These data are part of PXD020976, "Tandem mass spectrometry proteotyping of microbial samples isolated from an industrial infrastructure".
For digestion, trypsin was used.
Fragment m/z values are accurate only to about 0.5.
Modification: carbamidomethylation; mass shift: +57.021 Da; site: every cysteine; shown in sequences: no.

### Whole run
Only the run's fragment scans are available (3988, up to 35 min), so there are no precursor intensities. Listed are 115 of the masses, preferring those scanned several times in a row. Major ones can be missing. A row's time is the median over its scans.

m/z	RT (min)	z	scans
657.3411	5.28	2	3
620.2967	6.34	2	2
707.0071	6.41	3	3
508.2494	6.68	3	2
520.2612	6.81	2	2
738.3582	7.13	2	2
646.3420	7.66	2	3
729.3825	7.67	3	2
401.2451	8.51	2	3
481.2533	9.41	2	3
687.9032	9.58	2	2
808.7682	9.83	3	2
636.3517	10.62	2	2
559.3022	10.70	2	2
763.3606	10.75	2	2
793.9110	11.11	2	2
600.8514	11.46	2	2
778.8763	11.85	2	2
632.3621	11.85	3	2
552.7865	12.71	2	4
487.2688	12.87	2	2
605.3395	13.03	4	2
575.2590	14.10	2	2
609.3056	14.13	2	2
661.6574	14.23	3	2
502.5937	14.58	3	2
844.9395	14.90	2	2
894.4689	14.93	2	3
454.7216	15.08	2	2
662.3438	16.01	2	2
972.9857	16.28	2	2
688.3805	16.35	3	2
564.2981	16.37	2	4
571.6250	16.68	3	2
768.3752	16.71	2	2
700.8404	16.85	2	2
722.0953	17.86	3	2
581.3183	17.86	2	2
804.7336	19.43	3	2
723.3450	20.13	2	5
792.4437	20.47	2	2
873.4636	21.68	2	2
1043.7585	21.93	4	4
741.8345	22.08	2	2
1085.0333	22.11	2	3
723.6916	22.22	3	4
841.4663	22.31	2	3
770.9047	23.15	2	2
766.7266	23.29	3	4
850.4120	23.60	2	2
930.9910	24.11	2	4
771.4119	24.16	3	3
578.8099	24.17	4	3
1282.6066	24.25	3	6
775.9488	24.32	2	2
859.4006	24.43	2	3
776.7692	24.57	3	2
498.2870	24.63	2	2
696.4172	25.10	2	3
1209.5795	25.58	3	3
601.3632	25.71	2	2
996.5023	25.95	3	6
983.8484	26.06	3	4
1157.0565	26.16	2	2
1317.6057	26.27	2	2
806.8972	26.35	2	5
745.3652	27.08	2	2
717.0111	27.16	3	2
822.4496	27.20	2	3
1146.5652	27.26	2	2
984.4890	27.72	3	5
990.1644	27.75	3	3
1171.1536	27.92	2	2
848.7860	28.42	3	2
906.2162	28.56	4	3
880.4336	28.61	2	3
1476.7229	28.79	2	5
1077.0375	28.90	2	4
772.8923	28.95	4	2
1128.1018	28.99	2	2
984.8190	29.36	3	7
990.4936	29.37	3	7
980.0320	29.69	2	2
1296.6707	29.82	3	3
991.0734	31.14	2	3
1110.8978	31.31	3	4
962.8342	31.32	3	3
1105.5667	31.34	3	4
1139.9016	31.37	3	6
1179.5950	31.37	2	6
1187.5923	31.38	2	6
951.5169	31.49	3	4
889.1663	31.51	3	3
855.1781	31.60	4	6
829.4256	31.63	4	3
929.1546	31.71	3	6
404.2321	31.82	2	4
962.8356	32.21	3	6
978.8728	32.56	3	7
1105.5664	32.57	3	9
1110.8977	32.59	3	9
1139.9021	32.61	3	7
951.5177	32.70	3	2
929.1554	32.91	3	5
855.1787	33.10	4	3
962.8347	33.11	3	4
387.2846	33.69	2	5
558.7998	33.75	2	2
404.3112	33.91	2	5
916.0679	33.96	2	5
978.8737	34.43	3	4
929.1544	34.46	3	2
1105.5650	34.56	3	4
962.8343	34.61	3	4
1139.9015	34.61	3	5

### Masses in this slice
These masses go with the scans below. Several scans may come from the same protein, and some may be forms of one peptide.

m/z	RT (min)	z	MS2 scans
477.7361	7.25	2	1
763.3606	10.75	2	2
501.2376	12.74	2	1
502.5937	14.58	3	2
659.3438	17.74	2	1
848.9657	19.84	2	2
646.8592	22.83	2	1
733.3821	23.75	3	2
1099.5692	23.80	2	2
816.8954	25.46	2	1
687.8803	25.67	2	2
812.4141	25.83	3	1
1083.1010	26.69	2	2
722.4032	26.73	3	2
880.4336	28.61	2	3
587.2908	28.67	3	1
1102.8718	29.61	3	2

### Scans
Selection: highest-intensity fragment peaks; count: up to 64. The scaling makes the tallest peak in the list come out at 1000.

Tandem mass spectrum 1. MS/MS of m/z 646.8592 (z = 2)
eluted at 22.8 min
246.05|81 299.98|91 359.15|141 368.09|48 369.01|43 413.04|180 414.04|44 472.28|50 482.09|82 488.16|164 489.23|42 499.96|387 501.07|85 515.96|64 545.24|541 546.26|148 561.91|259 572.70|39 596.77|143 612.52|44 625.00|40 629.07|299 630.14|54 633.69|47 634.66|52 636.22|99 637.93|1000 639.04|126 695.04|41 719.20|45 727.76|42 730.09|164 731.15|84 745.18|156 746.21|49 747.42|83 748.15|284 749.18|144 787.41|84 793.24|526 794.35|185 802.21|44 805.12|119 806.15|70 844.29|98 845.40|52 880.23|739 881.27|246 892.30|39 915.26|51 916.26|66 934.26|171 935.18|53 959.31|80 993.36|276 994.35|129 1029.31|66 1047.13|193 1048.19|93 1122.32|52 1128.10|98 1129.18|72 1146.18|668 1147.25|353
Best candidate: GLELSFTGEIVK
Posterior probability: 0.99
Fragment assignments: 246.05 y2, 299.98 b3, 359.15 y3, 413.04 b4, 414.04 b4 iso1, 472.28 a5, 482.09 b5-H2O, 488.16 y4, 489.23 y4 iso1, 499.96 b5, 501.07 b5 iso1, 545.24 y5, 546.26 y5 iso1, 561.91 y10++, 629.07 b6-H2O or y6-NH3, 637.93 prec-H2O++, 730.09 b7-H2O, 731.15 b7-H2O iso1, 748.15 b7, 749.18 b7 iso1, 793.24 y7, 794.35 y7 iso1, 805.12 b8, 806.15 b8 iso1, 880.23 y8, 881.27 y8 iso1, 916.26 b9-H2O, 934.26 b9, 935.18 b9 iso1, 993.36 y9, 994.35 y9 iso1, 1029.31 b10-H2O, 1122.32 y10, 1146.18 b11, 1147.25 b11 iso1

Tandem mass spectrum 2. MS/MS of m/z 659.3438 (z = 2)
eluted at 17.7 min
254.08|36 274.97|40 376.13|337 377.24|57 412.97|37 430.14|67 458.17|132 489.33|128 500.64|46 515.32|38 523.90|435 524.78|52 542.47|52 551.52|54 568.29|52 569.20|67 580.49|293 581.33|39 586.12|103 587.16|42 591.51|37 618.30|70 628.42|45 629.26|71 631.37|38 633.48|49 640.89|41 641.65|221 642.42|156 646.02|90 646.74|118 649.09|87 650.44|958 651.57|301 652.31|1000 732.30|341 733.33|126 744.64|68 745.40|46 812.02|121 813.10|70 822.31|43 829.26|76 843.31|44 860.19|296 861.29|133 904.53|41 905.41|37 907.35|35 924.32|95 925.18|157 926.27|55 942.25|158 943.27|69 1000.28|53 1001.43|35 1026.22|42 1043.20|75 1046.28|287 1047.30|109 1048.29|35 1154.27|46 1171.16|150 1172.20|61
Best candidate: GTLWQNELTQK
Posterior probability: 0.99
Fragment assignments: 254.08 b3-H2O, 274.97 y2, 376.13 y3, 377.24 y3 iso1, 430.14 a4, 458.17 b4, 489.33 y4, 523.90 y8++, 569.20 b5-NH3, 580.49 y9++, 586.12 b5, 587.16 b5 iso1, 618.30 y5, 650.44 prec-H2O++, 732.30 y6, 733.33 y6 iso1, 829.26 b7, 843.31 y7-NH3, 860.19 y7, 861.29 y7 iso1, 924.32 b8-H2O, 925.18 b8-NH3, 926.27 b8-NH3 iso1, 942.25 b8, 943.27 b8 iso1, 1026.22 b9-NH3, 1043.20 b9, 1046.28 y8, 1047.30 y8 iso1, 1154.27 b10-NH3

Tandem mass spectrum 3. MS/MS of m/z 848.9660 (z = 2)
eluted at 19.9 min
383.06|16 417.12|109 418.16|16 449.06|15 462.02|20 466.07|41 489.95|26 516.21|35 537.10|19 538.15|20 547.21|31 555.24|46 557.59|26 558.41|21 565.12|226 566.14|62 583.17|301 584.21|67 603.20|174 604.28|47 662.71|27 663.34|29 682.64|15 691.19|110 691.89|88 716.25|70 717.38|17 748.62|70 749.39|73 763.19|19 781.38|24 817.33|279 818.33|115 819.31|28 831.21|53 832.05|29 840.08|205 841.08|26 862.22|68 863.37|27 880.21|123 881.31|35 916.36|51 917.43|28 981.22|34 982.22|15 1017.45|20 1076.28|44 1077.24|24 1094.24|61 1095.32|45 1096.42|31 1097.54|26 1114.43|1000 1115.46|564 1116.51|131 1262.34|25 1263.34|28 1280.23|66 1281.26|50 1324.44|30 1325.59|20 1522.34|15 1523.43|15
Best candidate: VTDGPIPTVTLSVNQR
Posterior probability: 0.99
Fragment assignments: 417.12 y3, 418.16 y3 iso1, 516.21 y4, 555.24 a6, 557.59 y10++, 565.12 b6-H2O, 583.17 b6, 584.21 b6 iso1, 603.20 y5, 604.28 y5 iso1, 662.71 y12++, 691.19 y13++, 716.25 y6, 717.38 y6 iso1, 781.38 b8, 817.33 y7, 818.33 y7 iso1, 840.08 prec-H2O++, 880.21 b9, 881.31 b9 iso1, 916.36 y8, 917.43 y8 iso1, 1114.43 y10, 1115.46 y10 iso1

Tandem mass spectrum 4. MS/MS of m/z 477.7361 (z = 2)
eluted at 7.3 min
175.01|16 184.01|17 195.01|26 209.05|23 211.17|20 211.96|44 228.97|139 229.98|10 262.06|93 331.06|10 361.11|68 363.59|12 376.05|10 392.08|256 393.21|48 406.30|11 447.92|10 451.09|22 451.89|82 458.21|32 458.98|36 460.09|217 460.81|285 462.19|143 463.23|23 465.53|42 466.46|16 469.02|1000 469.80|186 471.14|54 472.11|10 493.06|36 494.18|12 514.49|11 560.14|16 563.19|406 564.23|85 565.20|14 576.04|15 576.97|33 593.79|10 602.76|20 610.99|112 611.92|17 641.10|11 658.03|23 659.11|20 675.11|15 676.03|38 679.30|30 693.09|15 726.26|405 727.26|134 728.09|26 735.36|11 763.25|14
Best candidate: NNYTTVSR
Posterior probability: 0.99
Fragment assignments: 211.96 b2-NH3, 228.97 b2, 262.06 y2, 361.11 y3, 392.08 b3, 393.21 b3 iso1, 462.19 y4, 463.23 y4 iso1, 469.02 prec-H2O++, 493.06 b4, 494.18 b4 iso1, 563.19 y5, 564.23 y5 iso1, 726.26 y6, 727.26 y6 iso1

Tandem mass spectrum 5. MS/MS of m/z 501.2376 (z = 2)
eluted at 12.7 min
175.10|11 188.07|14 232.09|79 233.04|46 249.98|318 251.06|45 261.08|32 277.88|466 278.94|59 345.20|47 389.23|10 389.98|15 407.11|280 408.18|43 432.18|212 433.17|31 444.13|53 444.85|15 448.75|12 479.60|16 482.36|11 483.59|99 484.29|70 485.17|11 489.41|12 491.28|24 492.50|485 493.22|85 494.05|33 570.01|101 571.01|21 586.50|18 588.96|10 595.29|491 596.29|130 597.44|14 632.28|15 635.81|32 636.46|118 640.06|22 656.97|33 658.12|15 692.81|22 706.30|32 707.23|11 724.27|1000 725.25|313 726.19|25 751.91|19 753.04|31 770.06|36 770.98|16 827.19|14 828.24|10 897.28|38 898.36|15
Best candidate: NYEYSLGR
Posterior probability: 0.99
Fragment assignments: 232.09 y2, 249.98 a2, 261.08 b2-NH3, 277.88 b2, 345.20 y3, 407.11 b3, 408.18 b3 iso1, 432.18 y4, 433.17 y4 iso1, 444.13 y7++, 492.50 prec-H2O++, 493.22 prec-NH3++, 570.01 b4, 571.01 b4 iso1, 595.29 y5, 596.29 y5 iso1, 640.06 b5-NH3, 706.30 y6-H2O, 724.27 y6, 725.25 y6 iso1

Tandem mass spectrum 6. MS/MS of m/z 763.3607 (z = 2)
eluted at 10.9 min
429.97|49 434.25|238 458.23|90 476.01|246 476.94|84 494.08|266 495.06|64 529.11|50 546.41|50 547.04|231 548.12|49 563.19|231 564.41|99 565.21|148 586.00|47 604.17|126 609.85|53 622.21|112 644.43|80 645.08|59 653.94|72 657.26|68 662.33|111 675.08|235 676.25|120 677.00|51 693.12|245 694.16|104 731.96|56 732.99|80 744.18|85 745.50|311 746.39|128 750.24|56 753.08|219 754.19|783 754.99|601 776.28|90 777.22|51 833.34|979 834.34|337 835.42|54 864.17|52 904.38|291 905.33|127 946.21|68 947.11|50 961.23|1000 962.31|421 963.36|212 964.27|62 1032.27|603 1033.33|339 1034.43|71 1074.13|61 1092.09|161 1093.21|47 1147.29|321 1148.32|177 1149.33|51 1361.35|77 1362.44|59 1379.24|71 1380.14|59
Best candidate: YGSADAGAGNVESTVK
Posterior probability: 0.99
Fragment assignments: 434.25 y4, 476.01 b5-H2O, 476.94 b5-H2O iso1, 494.08 b5, 495.06 b5 iso1, 547.04 b6-H2O, 548.12 b6-H2O iso1, 563.19 y5, 565.21 b6, 604.17 b7-H2O, 609.85 y13++, 622.21 b7, 644.43 y14-H2O++ or y6-H2O, 662.33 y6, 675.08 b8-H2O, 676.25 b8-H2O iso1, 693.12 b8, 694.16 b8 iso1, 750.24 b9, 754.19 prec-H2O++, 776.28 y7, 777.22 y7 iso1, 833.34 y8, 834.34 y8 iso1, 864.17 b10, 904.38 y9, 905.33 y9 iso1, 946.21 b11-NH3, 947.11 b11-NH3 iso1, 961.23 y10, 962.31 y10 iso1, 1032.27 y11, 1033.33 y11 iso1, 1147.29 y12, 1148.32 y12 iso1, 1361.35 b15-H2O

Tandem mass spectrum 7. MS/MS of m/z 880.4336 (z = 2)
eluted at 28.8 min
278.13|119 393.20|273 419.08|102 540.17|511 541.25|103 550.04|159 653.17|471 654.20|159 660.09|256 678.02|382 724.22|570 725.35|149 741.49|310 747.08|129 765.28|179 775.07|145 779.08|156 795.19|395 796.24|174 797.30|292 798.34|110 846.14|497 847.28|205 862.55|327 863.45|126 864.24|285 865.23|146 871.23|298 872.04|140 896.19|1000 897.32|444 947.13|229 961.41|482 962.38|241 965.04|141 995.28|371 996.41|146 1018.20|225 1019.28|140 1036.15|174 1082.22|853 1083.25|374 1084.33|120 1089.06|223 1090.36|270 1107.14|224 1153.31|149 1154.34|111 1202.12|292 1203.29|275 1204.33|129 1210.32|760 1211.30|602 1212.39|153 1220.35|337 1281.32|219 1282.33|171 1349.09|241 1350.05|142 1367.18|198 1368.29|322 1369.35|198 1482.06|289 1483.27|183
Best candidate: YDLSAGASVTAALFDMK
Posterior probability: 0.99
Fragment assignments: 278.13 y2, 393.20 y3, 540.17 y4, 541.25 y4 iso1, 550.04 b5, 653.17 y5, 654.20 y5 iso1, 660.09 b7-H2O, 678.02 b7, 724.22 y6, 725.35 y6 iso1, 741.49 y15++, 747.08 b8-H2O, 765.28 b8, 795.19 y7, 796.24 y7 iso1, 846.14 b9-H2O, 847.28 b9-H2O iso1, 864.24 b9, 865.23 b9 iso1, 871.23 prec-H2O++, 896.19 y8, 897.32 y8 iso1, 947.13 b10-H2O, 995.28 y9, 996.41 y9 iso1, 1018.20 b11-H2O, 1019.28 b11-H2O iso1, 1036.15 b11, 1082.22 y10, 1083.25 y10 iso1, 1107.14 b12, 1153.31 y11, 1154.34 y11 iso1, 1210.32 y12, 1211.30 y12 iso1, 1220.35 b13, 1281.32 y13, 1282.33 y13 iso1, 1368.29 y14, 1369.35 y14 iso1

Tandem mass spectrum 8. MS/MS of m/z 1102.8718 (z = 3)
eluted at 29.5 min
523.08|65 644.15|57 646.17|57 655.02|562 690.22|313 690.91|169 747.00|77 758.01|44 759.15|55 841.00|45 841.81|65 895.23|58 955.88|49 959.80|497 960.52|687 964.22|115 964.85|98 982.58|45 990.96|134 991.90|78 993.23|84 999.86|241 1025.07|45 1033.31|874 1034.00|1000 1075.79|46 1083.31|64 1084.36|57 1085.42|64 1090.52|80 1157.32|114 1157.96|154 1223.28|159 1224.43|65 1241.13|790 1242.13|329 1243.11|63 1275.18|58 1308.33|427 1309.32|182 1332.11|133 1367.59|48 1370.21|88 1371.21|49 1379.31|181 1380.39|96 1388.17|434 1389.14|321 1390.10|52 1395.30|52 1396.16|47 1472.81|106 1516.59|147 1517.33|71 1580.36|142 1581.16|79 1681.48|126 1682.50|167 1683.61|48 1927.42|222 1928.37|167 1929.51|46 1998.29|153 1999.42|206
Best candidate: SFQPLADSFTFFPNSGALAPQSTTNYEIGAK
Posterior probability: 0.90
Fragment assignments: 644.15 b6, 655.02 y12++, 690.22 y13++, 759.15 b7, 895.23 y8, 959.80 y19++, 964.22 b18++, 990.96 b19-H2O++, 993.23 b9, 999.86 b19++, 1034.00 y20++, 1083.31 y10, 1157.96 y22++, 1223.28 b11-H2O, 1224.43 b11-H2O iso1, 1241.13 b11, 1242.13 b11 iso1, 1308.33 y12, 1309.32 y12 iso1, 1332.11 y25++, 1367.59 y26++, 1370.21 b12-H2O, 1371.21 b12-H2O iso1, 1379.31 y13, 1380.39 y13 iso1, 1388.17 b12, 1389.14 b12 iso1, 1395.30 b26++, 1472.81 y28++, 1516.59 b28++, 1580.36 b30++

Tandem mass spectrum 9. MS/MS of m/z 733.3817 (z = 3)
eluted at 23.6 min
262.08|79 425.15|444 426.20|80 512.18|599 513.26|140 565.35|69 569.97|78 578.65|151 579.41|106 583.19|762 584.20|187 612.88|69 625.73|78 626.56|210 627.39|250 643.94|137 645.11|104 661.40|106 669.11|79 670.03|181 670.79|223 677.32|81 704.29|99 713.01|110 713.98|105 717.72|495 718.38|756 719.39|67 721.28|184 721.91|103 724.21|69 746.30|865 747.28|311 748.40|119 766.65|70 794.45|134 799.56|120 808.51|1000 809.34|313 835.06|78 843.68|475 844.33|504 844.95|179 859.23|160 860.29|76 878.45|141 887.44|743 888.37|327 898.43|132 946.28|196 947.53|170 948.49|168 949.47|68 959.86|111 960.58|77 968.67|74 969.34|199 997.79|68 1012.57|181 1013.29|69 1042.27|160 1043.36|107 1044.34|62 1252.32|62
Best candidate: FGVVYHPIEPLSLYASYSR
Posterior probability: 0.99
Fragment assignments: 262.08 y2, 425.15 y3, 426.20 y3 iso1, 512.18 y4, 513.26 y4 iso1, 565.35 y5-H2O, 578.65 y10++, 583.19 y5, 584.20 y5 iso1, 661.40 b12-H2O++, 670.79 b12++, 746.30 y6, 747.28 y6 iso1, 799.56 b14-H2O++, 808.51 b14++, 835.06 b15-H2O++, 844.33 b15++, 859.23 y7, 860.29 y7 iso1, 878.45 b16-H2O++, 887.44 b16++, 898.43 y15++, 946.28 y8, 969.34 b17++, 997.79 y17++, 1012.57 b18++

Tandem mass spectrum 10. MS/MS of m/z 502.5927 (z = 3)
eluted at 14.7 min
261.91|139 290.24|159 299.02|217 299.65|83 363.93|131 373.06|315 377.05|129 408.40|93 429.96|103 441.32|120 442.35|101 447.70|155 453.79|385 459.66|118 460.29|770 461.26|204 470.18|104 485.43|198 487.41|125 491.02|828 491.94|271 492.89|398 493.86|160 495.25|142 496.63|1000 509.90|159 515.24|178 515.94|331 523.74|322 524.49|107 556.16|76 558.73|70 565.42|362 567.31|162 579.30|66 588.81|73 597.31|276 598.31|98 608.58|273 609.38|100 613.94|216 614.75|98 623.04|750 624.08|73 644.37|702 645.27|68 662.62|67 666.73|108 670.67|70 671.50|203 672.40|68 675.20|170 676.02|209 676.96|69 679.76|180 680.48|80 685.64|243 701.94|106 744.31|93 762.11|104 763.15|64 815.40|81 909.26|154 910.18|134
Best candidate: FNDKWAFHSVVR
Posterior probability: 0.99
Fragment assignments: 261.91 b2, 373.06 y3 or y6++, 377.05 b3, 408.40 y7++, 453.79 y11+++, 460.29 y4, 461.26 y4 iso1, 496.63 prec-H2O+++, 523.74 b8++, 565.42 y9++, 567.31 b9++, 579.30 y5-H2O, 597.31 y5, 598.31 y5 iso1, 623.04 y10++, 679.76 y11++, 744.31 y6, 815.40 y7, 909.26 b7

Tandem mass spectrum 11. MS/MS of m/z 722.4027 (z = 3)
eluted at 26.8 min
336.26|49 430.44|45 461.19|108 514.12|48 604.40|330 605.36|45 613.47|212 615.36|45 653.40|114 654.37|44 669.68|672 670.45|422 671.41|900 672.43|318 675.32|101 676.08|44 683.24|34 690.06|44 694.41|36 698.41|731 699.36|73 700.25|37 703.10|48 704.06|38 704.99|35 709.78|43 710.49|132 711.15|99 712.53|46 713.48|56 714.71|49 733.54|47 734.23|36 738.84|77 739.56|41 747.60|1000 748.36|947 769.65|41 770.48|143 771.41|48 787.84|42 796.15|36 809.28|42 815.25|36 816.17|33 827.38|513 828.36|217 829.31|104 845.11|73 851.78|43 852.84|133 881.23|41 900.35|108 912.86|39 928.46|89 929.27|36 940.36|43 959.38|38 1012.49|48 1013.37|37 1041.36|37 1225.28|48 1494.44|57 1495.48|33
Best candidate: QTNLTAADPVTLLGVPIGTQR
Posterior probability: 0.90
Fragment assignments: 336.26 y6++, 461.19 y4, 604.40 b12-H2O++, 613.47 b12++, 653.40 y6-H2O, 669.68 b13++, 671.41 y6, 672.43 y6 iso1, 683.24 b7-NH3, 698.41 b14++, 733.54 y14++, 747.60 b15++, 770.48 y7, 771.41 y7 iso1, 815.25 b8, 827.38 y8, 828.36 y8 iso1, 852.84 b17++

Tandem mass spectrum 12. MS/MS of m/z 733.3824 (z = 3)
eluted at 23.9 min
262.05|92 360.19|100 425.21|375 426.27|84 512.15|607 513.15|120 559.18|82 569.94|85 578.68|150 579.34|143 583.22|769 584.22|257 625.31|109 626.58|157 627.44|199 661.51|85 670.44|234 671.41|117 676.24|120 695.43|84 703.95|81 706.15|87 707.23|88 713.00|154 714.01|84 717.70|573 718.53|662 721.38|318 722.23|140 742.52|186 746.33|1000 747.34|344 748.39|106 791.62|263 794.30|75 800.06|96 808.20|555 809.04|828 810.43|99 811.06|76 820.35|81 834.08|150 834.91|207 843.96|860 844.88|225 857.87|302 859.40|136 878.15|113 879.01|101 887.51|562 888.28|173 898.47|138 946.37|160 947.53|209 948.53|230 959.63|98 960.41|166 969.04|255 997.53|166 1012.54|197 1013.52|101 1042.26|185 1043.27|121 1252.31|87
Same precursor as scan 9 and at about the same time. Shared peaks include scan 9's y4, y5, y6, y7, y8, y10++, y15++ and y17++.
Best candidate: FGVVYHPIEPLSLYASYSR
Posterior probability: 0.99
Fragment assignments: 262.05 y2, 425.21 y3, 426.27 y3 iso1, 512.15 y4, 513.15 y4 iso1, 578.68 y10++, 583.22 y5, 584.22 y5 iso1, 661.51 b12-H2O++, 670.44 b12++, 746.33 y6, 747.34 y6 iso1, 808.20 b14++, 834.91 b15-H2O++, 843.96 b15++, 859.40 y7, 887.51 b16++, 898.47 y15++, 946.37 y8, 969.04 b17++, 997.53 y17++, 1012.54 b18++

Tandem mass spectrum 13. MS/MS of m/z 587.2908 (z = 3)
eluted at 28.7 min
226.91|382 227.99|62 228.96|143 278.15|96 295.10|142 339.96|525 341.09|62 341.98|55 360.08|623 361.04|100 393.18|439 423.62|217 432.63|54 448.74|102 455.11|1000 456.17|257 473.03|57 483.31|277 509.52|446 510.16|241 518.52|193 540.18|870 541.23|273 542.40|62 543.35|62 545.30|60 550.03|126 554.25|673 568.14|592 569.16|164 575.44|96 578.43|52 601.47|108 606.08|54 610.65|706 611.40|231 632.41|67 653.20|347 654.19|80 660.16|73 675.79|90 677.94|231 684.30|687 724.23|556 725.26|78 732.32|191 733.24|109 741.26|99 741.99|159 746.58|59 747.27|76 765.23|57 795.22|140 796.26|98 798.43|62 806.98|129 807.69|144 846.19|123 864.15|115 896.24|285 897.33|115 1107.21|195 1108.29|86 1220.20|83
The same neutral mass as scan 7, at another charge and at about the same time. The peaks in common include scan 7's y2, y3, y4, y5, y6, y7, y8 and y15++.
Best candidate: YDLSAGASVTAALFDMK
Posterior probability: 0.99
Fragment assignments: 278.15 y2, 393.18 y3, 423.62 b9-H2O++, 432.63 b9++, 448.74 y8++, 483.31 b10++, 509.52 b11-H2O++, 518.52 b11++, 540.18 y4, 541.23 y4 iso1, 545.30 b12-H2O++, 550.03 b5, 554.25 b12++, 606.08 y12++, 610.65 b13++, 632.41 y13-H2O++, 653.20 y5, 654.19 y5 iso1, 660.16 b7-H2O, 684.30 b14++, 724.23 y6, 725.26 y6 iso1, 741.26 y15++, 747.27 b8-H2O, 765.23 b8, 795.22 y7, 798.43 b16-H2O++, 807.69 b16++, 846.19 b9-H2O, 864.15 b9, 896.24 y8, 897.33 y8 iso1, 1107.21 b12, 1108.29 b12 iso1

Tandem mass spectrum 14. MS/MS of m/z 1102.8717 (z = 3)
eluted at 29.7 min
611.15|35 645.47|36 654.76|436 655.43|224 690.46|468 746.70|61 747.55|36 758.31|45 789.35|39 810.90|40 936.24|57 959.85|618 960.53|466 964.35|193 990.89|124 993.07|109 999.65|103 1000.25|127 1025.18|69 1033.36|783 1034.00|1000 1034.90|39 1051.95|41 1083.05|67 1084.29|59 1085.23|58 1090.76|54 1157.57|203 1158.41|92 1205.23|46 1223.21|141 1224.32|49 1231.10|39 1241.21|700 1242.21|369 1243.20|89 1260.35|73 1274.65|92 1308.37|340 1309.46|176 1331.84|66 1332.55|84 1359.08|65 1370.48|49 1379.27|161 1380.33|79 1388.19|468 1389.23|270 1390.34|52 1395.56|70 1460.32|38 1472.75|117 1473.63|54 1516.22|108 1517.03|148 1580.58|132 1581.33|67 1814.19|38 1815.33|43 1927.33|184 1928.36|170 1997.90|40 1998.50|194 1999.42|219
Same precursor as scan 8 and at about the same time. Recurring here: that scan's y12, y12++, y13, y13++, y19++, y22++, y25++ and y28++.
Best candidate: SFQPLADSFTFFPNSGALAPQSTTNYEIGAK
Posterior probability: 0.90
Fragment assignments: 654.76 y12++, 690.46 y13++, 746.70 y14++, 810.90 y16++, 959.85 y19++, 964.35 b18++, 990.89 b19-H2O++, 993.07 b9, 1000.25 b19++, 1033.36 y20++, 1083.05 y10, 1157.57 y22++, 1223.21 b11-H2O, 1231.10 y23++, 1241.21 b11, 1242.21 b11 iso1, 1274.65 y24++, 1308.37 y12, 1309.46 y12 iso1, 1332.55 y25++, 1379.27 y13, 1380.33 y13 iso1, 1388.19 b12, 1389.23 b12 iso1, 1395.56 b26++, 1472.75 y28++, 1517.03 b28++, 1580.58 b30++, 1581.33 b14-H2O, 1998.50 b19, 1999.42 b19 iso1

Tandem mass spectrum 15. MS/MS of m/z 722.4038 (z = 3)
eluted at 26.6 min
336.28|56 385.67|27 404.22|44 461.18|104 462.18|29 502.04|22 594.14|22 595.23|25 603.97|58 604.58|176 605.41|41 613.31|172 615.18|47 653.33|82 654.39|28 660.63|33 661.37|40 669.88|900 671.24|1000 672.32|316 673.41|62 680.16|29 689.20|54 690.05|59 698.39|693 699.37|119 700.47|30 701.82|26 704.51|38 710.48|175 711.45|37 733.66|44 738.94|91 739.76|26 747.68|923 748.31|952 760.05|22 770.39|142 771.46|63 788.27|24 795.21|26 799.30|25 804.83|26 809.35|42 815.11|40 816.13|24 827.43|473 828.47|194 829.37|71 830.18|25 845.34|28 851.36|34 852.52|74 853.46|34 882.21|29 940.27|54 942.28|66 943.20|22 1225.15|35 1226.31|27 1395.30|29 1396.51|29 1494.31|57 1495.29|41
The same precursor as scan 11 and at about the same time. Shared peaks include scan 11's b13++, b14++, y4, y6, y6++, y7, y8 and y14++.
Best candidate: QTNLTAADPVTLLGVPIGTQR
Posterior probability: 0.90
Fragment assignments: 336.28 y6++, 404.22 y3, 461.18 y4, 462.18 y4 iso1, 604.58 b12-H2O++, 613.31 b12++, 653.33 y6-H2O, 669.88 b13++, 671.24 y6, 672.32 y6 iso1, 698.39 b14++, 733.66 y14++, 738.94 b15-H2O++, 748.31 b15++, 770.39 y7, 771.46 y7 iso1, 809.35 y8-H2O, 827.43 y8, 828.47 y8 iso1

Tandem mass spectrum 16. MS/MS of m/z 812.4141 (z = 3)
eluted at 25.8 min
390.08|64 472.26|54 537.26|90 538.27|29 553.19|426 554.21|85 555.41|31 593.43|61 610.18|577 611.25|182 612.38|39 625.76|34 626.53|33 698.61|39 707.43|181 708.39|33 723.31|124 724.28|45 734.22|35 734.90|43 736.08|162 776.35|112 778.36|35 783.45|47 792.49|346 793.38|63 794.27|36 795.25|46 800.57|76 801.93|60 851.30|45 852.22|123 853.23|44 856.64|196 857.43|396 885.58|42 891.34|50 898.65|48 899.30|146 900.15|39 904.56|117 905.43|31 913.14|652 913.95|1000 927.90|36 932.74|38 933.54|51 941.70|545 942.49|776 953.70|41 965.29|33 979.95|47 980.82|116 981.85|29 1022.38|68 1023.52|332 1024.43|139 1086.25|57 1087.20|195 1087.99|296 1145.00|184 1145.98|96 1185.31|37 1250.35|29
Best candidate: AETWGIQHTLLYGIELGYQDK
Posterior probability: 0.99
Fragment assignments: 390.08 y3, 553.19 y4, 554.21 y4 iso1, 610.18 y5, 611.25 y5 iso1, 625.76 b11++, 707.43 b12++, 723.31 y6, 724.28 y6 iso1, 736.08 b13++, 792.49 b14++, 852.22 y7, 853.23 y7 iso1, 857.43 b15++, 904.56 b16-H2O++, 913.95 b16++, 941.70 b17++, 1022.38 y9, 1023.52 b18++, 1087.99 b19++, 1145.00 b20++

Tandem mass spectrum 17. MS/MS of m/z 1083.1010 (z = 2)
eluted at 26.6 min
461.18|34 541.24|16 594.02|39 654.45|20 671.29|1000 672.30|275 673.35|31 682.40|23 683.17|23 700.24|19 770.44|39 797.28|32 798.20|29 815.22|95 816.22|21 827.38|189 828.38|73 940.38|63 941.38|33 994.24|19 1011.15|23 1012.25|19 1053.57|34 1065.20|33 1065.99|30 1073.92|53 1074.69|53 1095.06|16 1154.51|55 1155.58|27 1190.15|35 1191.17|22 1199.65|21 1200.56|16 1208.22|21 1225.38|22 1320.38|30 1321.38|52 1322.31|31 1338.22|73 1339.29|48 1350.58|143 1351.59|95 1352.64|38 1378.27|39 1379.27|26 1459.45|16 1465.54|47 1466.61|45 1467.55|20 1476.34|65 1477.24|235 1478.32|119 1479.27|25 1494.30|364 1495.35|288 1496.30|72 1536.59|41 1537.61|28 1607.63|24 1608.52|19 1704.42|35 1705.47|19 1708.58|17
The same neutral mass as scan 11, at another charge and at about the same time. Shared peaks include scan 11's b8, y4, y6, y7 and y8.
Best candidate: QTNLTAADPVTLLGVPIGTQR
Posterior probability: 0.99
Fragment assignments: 461.18 y4, 671.29 y6, 683.17 b7-NH3, 700.24 b7, 770.44 y7, 797.28 b8-H2O, 815.22 b8, 816.22 b8 iso1, 827.38 y8, 828.38 y8 iso1, 940.38 y9, 941.38 y9 iso1, 1053.57 y10, 1073.92 prec-H2O++, 1154.51 y11, 1155.58 y11 iso1, 1225.38 b12, 1350.58 y13, 1351.59 y13 iso1, 1465.54 y14, 1466.61 y14 iso1, 1536.59 y15, 1537.61 y15 iso1, 1607.63 y16, 1608.52 y16 iso1

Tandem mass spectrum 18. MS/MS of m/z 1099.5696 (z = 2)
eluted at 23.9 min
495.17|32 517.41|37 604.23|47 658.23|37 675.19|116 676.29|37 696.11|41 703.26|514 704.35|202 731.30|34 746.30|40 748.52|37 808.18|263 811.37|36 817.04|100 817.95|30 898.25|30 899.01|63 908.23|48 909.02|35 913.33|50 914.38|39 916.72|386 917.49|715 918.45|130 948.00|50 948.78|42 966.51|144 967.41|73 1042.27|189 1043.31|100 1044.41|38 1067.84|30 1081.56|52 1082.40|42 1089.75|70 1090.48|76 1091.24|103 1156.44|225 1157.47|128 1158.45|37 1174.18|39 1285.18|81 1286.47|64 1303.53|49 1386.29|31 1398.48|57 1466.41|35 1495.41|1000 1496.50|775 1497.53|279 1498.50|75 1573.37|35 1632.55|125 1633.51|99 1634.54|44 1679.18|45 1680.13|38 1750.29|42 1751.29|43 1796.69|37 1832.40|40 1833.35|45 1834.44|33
Best candidate: FGVVYHPIEPLSLYASYSR
Posterior probability: 0.99
Fragment assignments: 675.19 a6, 703.26 b6, 704.35 b6 iso1, 746.30 y6, 817.04 y14++, 898.25 y15++, 913.33 b8, 948.00 y16++, 1042.27 b9, 1043.31 b9 iso1, 1090.48 prec-H2O++, 1091.24 prec-NH3++, 1156.44 y10, 1157.47 y10 iso1, 1285.18 y11, 1398.48 y12, 1495.41 y13, 1496.50 y13 iso1, 1632.55 y14, 1633.51 y14 iso1

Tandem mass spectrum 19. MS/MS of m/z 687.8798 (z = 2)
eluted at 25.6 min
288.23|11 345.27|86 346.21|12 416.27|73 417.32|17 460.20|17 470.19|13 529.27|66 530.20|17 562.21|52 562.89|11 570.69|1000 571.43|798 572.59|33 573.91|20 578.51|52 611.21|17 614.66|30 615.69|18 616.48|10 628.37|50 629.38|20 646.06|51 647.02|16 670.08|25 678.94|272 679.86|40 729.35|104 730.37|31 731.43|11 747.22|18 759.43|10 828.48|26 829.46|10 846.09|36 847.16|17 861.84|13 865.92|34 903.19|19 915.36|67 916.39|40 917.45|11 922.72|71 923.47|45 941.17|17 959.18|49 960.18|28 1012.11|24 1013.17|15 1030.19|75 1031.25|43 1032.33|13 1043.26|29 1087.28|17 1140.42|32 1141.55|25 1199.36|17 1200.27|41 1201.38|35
Best candidate: FSPQWTVLAGLR
Posterior probability: 0.99
Fragment assignments: 345.27 y3, 416.27 y4, 417.32 y4 iso1, 529.27 y5, 530.20 y5 iso1, 570.69 y10++, 628.37 y6, 629.38 y6 iso1, 646.06 b5, 647.02 b5 iso1, 678.94 prec-H2O++, 729.35 y7, 730.37 y7 iso1, 846.09 b7, 847.16 b7 iso1, 915.36 y8, 916.39 y8 iso1, 959.18 b8, 960.18 b8 iso1, 1030.19 b9, 1031.25 b9 iso1, 1043.26 y9, 1140.42 y10, 1141.55 y10 iso1, 1200.27 b11, 1201.38 b11 iso1

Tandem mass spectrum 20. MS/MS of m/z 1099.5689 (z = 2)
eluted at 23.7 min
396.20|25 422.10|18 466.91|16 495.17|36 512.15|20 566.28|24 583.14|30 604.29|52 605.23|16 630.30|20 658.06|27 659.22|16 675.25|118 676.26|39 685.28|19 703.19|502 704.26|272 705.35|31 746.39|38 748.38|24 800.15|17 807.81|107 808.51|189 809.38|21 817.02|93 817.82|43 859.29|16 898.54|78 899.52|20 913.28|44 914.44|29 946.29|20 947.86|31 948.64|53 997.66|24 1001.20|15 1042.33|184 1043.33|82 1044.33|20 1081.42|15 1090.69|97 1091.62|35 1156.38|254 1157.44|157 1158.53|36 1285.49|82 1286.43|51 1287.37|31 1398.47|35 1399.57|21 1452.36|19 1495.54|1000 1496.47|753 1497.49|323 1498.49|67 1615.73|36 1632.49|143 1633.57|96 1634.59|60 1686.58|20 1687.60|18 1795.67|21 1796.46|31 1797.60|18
Same neutral mass as scan 9, in a different charge state and at about the same time. Recurring here: that scan's y4, y5, y7 and y8.
Best candidate: FGVVYHPIEPLSLYASYSR
Posterior probability: 0.99
Fragment assignments: 495.17 y4-NH3, 512.15 y4, 583.14 y5, 675.25 a6, 703.19 b6, 704.26 b6 iso1, 748.38 y13++, 807.81 y14-H2O++, 817.02 y14++, 859.29 y7, 913.28 b8, 914.44 b8 iso1, 946.29 y8, 947.86 y16++, 1042.33 b9, 1043.33 b9 iso1, 1090.69 prec-H2O++, 1156.38 y10, 1157.44 y10 iso1, 1285.49 y11, 1286.43 y11 iso1, 1398.47 y12, 1399.57 y12 iso1, 1495.54 y13, 1496.47 y13 iso1, 1615.73 b14, 1632.49 y14, 1633.57 y14 iso1, 1686.58 b15, 1687.60 b15 iso1, 1795.67 y15

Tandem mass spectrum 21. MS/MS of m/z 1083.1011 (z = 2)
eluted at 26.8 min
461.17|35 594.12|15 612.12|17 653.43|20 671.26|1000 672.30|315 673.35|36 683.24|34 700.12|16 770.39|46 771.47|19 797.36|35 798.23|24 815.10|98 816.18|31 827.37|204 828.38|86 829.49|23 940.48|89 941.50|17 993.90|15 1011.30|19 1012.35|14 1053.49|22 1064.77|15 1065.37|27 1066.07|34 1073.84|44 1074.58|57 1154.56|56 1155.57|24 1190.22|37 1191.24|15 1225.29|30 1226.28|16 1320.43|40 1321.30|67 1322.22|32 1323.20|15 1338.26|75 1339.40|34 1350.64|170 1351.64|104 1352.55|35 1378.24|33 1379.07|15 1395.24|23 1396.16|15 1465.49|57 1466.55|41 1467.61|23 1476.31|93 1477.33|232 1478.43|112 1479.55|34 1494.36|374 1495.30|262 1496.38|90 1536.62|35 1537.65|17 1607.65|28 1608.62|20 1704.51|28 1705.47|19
The same precursor as scan 17 and at about the same time. Recurring here: scan 17's y7, y8, y9, y10, y11, y13, y15 and y16.
Best candidate: QTNLTAADPVTLLGVPIGTQR
Posterior probability: 0.99
Fragment assignments: 461.17 y4, 671.26 y6, 672.30 y6 iso1, 683.24 b7-NH3, 770.39 y7, 771.47 y7 iso1, 797.36 b8-H2O, 815.10 b8, 816.18 b8 iso1, 827.37 y8, 828.38 y8 iso1, 940.48 y9, 941.50 y9 iso1, 1053.49 y10, 1154.56 y11, 1155.57 y11 iso1, 1350.64 y13, 1351.64 y13 iso1, 1494.36 b15, 1495.30 b15 iso1, 1536.62 y15, 1537.65 y15 iso1, 1607.65 y16, 1608.62 y16 iso1

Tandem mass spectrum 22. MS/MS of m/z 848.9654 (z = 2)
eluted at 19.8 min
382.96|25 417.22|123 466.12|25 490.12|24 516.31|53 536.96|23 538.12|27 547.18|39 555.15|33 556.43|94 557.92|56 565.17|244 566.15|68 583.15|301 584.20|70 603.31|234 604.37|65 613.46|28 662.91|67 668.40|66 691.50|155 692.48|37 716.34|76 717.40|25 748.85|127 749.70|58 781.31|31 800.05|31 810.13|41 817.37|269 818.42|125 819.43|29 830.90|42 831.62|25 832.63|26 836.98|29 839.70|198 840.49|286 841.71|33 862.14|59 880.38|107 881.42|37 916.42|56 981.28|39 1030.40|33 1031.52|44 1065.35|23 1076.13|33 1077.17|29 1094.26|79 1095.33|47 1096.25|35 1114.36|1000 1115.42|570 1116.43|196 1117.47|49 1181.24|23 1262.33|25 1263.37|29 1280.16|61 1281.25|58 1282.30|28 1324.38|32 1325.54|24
Same precursor as scan 3 and at about the same time. The peaks in common include that scan's y3, y4, y5, y6, y7, y8, y10 and y13++.
Best candidate: VTDGPIPTVTLSVNQR
Posterior probability: 0.99
Fragment assignments: 417.22 y3, 516.31 y4, 555.15 a6, 565.17 b6-H2O, 566.15 b6-H2O iso1, 583.15 b6, 584.20 b6 iso1, 603.31 y5, 604.37 y5 iso1, 691.50 y13++, 716.34 y6, 717.40 y6 iso1, 748.85 y14++, 781.31 b8, 817.37 y7, 818.42 y7 iso1, 839.70 prec-H2O++, 880.38 b9, 881.42 b9 iso1, 916.42 y8, 1114.36 y10, 1115.42 y10 iso1

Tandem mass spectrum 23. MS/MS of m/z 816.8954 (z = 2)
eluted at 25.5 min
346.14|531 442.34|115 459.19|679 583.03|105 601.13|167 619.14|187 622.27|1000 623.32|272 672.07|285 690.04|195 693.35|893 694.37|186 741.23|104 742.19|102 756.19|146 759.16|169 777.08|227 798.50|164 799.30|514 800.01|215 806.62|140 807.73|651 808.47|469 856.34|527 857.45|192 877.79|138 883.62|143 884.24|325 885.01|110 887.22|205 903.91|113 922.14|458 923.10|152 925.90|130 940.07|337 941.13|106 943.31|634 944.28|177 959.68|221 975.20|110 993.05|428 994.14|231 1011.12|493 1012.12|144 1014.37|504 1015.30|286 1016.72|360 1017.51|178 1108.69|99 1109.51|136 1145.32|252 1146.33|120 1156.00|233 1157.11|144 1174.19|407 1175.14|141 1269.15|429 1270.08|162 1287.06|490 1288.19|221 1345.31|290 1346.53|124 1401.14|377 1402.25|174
Best candidate: TWSLMASYAYLNGR
Posterior probability: 0.99
Fragment assignments: 346.14 y3, 459.19 y4, 601.13 b5-H2O, 619.14 b5, 622.27 y5, 623.32 y5 iso1, 672.07 b6-H2O, 690.04 b6, 693.35 y6, 694.37 y6 iso1, 759.16 b7-H2O, 777.08 b7, 807.73 prec-H2O++, 856.34 y7, 857.45 y7 iso1, 940.07 b8, 941.13 b8 iso1, 943.31 y8, 944.28 y8 iso1, 1011.12 b9, 1012.12 b9 iso1, 1014.37 y9, 1015.30 y9 iso1, 1145.32 y10, 1146.33 y10 iso1, 1174.19 b10, 1175.14 b10 iso1, 1345.31 y12

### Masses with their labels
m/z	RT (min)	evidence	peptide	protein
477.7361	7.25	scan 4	NNYTTVSR	cntO
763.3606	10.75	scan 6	YGSADAGAGNVESTVK	cntO
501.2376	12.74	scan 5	NYEYSLGR	cntO
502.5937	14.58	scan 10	FNDKWAFHSVVR	cntO
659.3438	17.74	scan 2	GTLWQNELTQK	cntO
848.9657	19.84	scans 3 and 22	VTDGPIPTVTLSVNQR	cntO
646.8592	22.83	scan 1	GLELSFTGEIVK	cntO
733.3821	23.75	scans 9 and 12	FGVVYHPIEPLSLYASYSR	cntO
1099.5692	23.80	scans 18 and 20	FGVVYHPIEPLSLYASYSR	cntO
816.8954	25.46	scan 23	TWSLMASYAYLNGR	cntO
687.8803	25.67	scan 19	FSPQWTVLAGLR	cntO
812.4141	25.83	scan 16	AETWGIQHTLLYGIELGYQDK	cntO
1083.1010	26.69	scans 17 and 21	QTNLTAADPVTLLGVPIGTQR	cntO
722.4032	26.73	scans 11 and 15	QTNLTAADPVTLLGVPIGTQR	cntO
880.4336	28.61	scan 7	YDLSAGASVTAALFDMK	cntO
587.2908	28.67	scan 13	YDLSAGASVTAALFDMK	cntO
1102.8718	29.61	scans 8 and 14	SFQPLADSFTFFPNSGALAPQSTTNYEIGAK	cntO

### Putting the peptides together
- Scans 1, 2, 3, 4, 5, 6, 7, 8, 9, 10, 11, 12, 13, 14, 15, 16, 17, 18, 19, 20, 21, 22 and 23: 14 peptides of Metal-pseudopaline receptor CntO (cntO, A0ABN9HYU9, Ralstonia pickettii). These scans cover residues 274-289, 299-342, 348-379, 432-443, 472-559 and 562-587 of its 706 residues.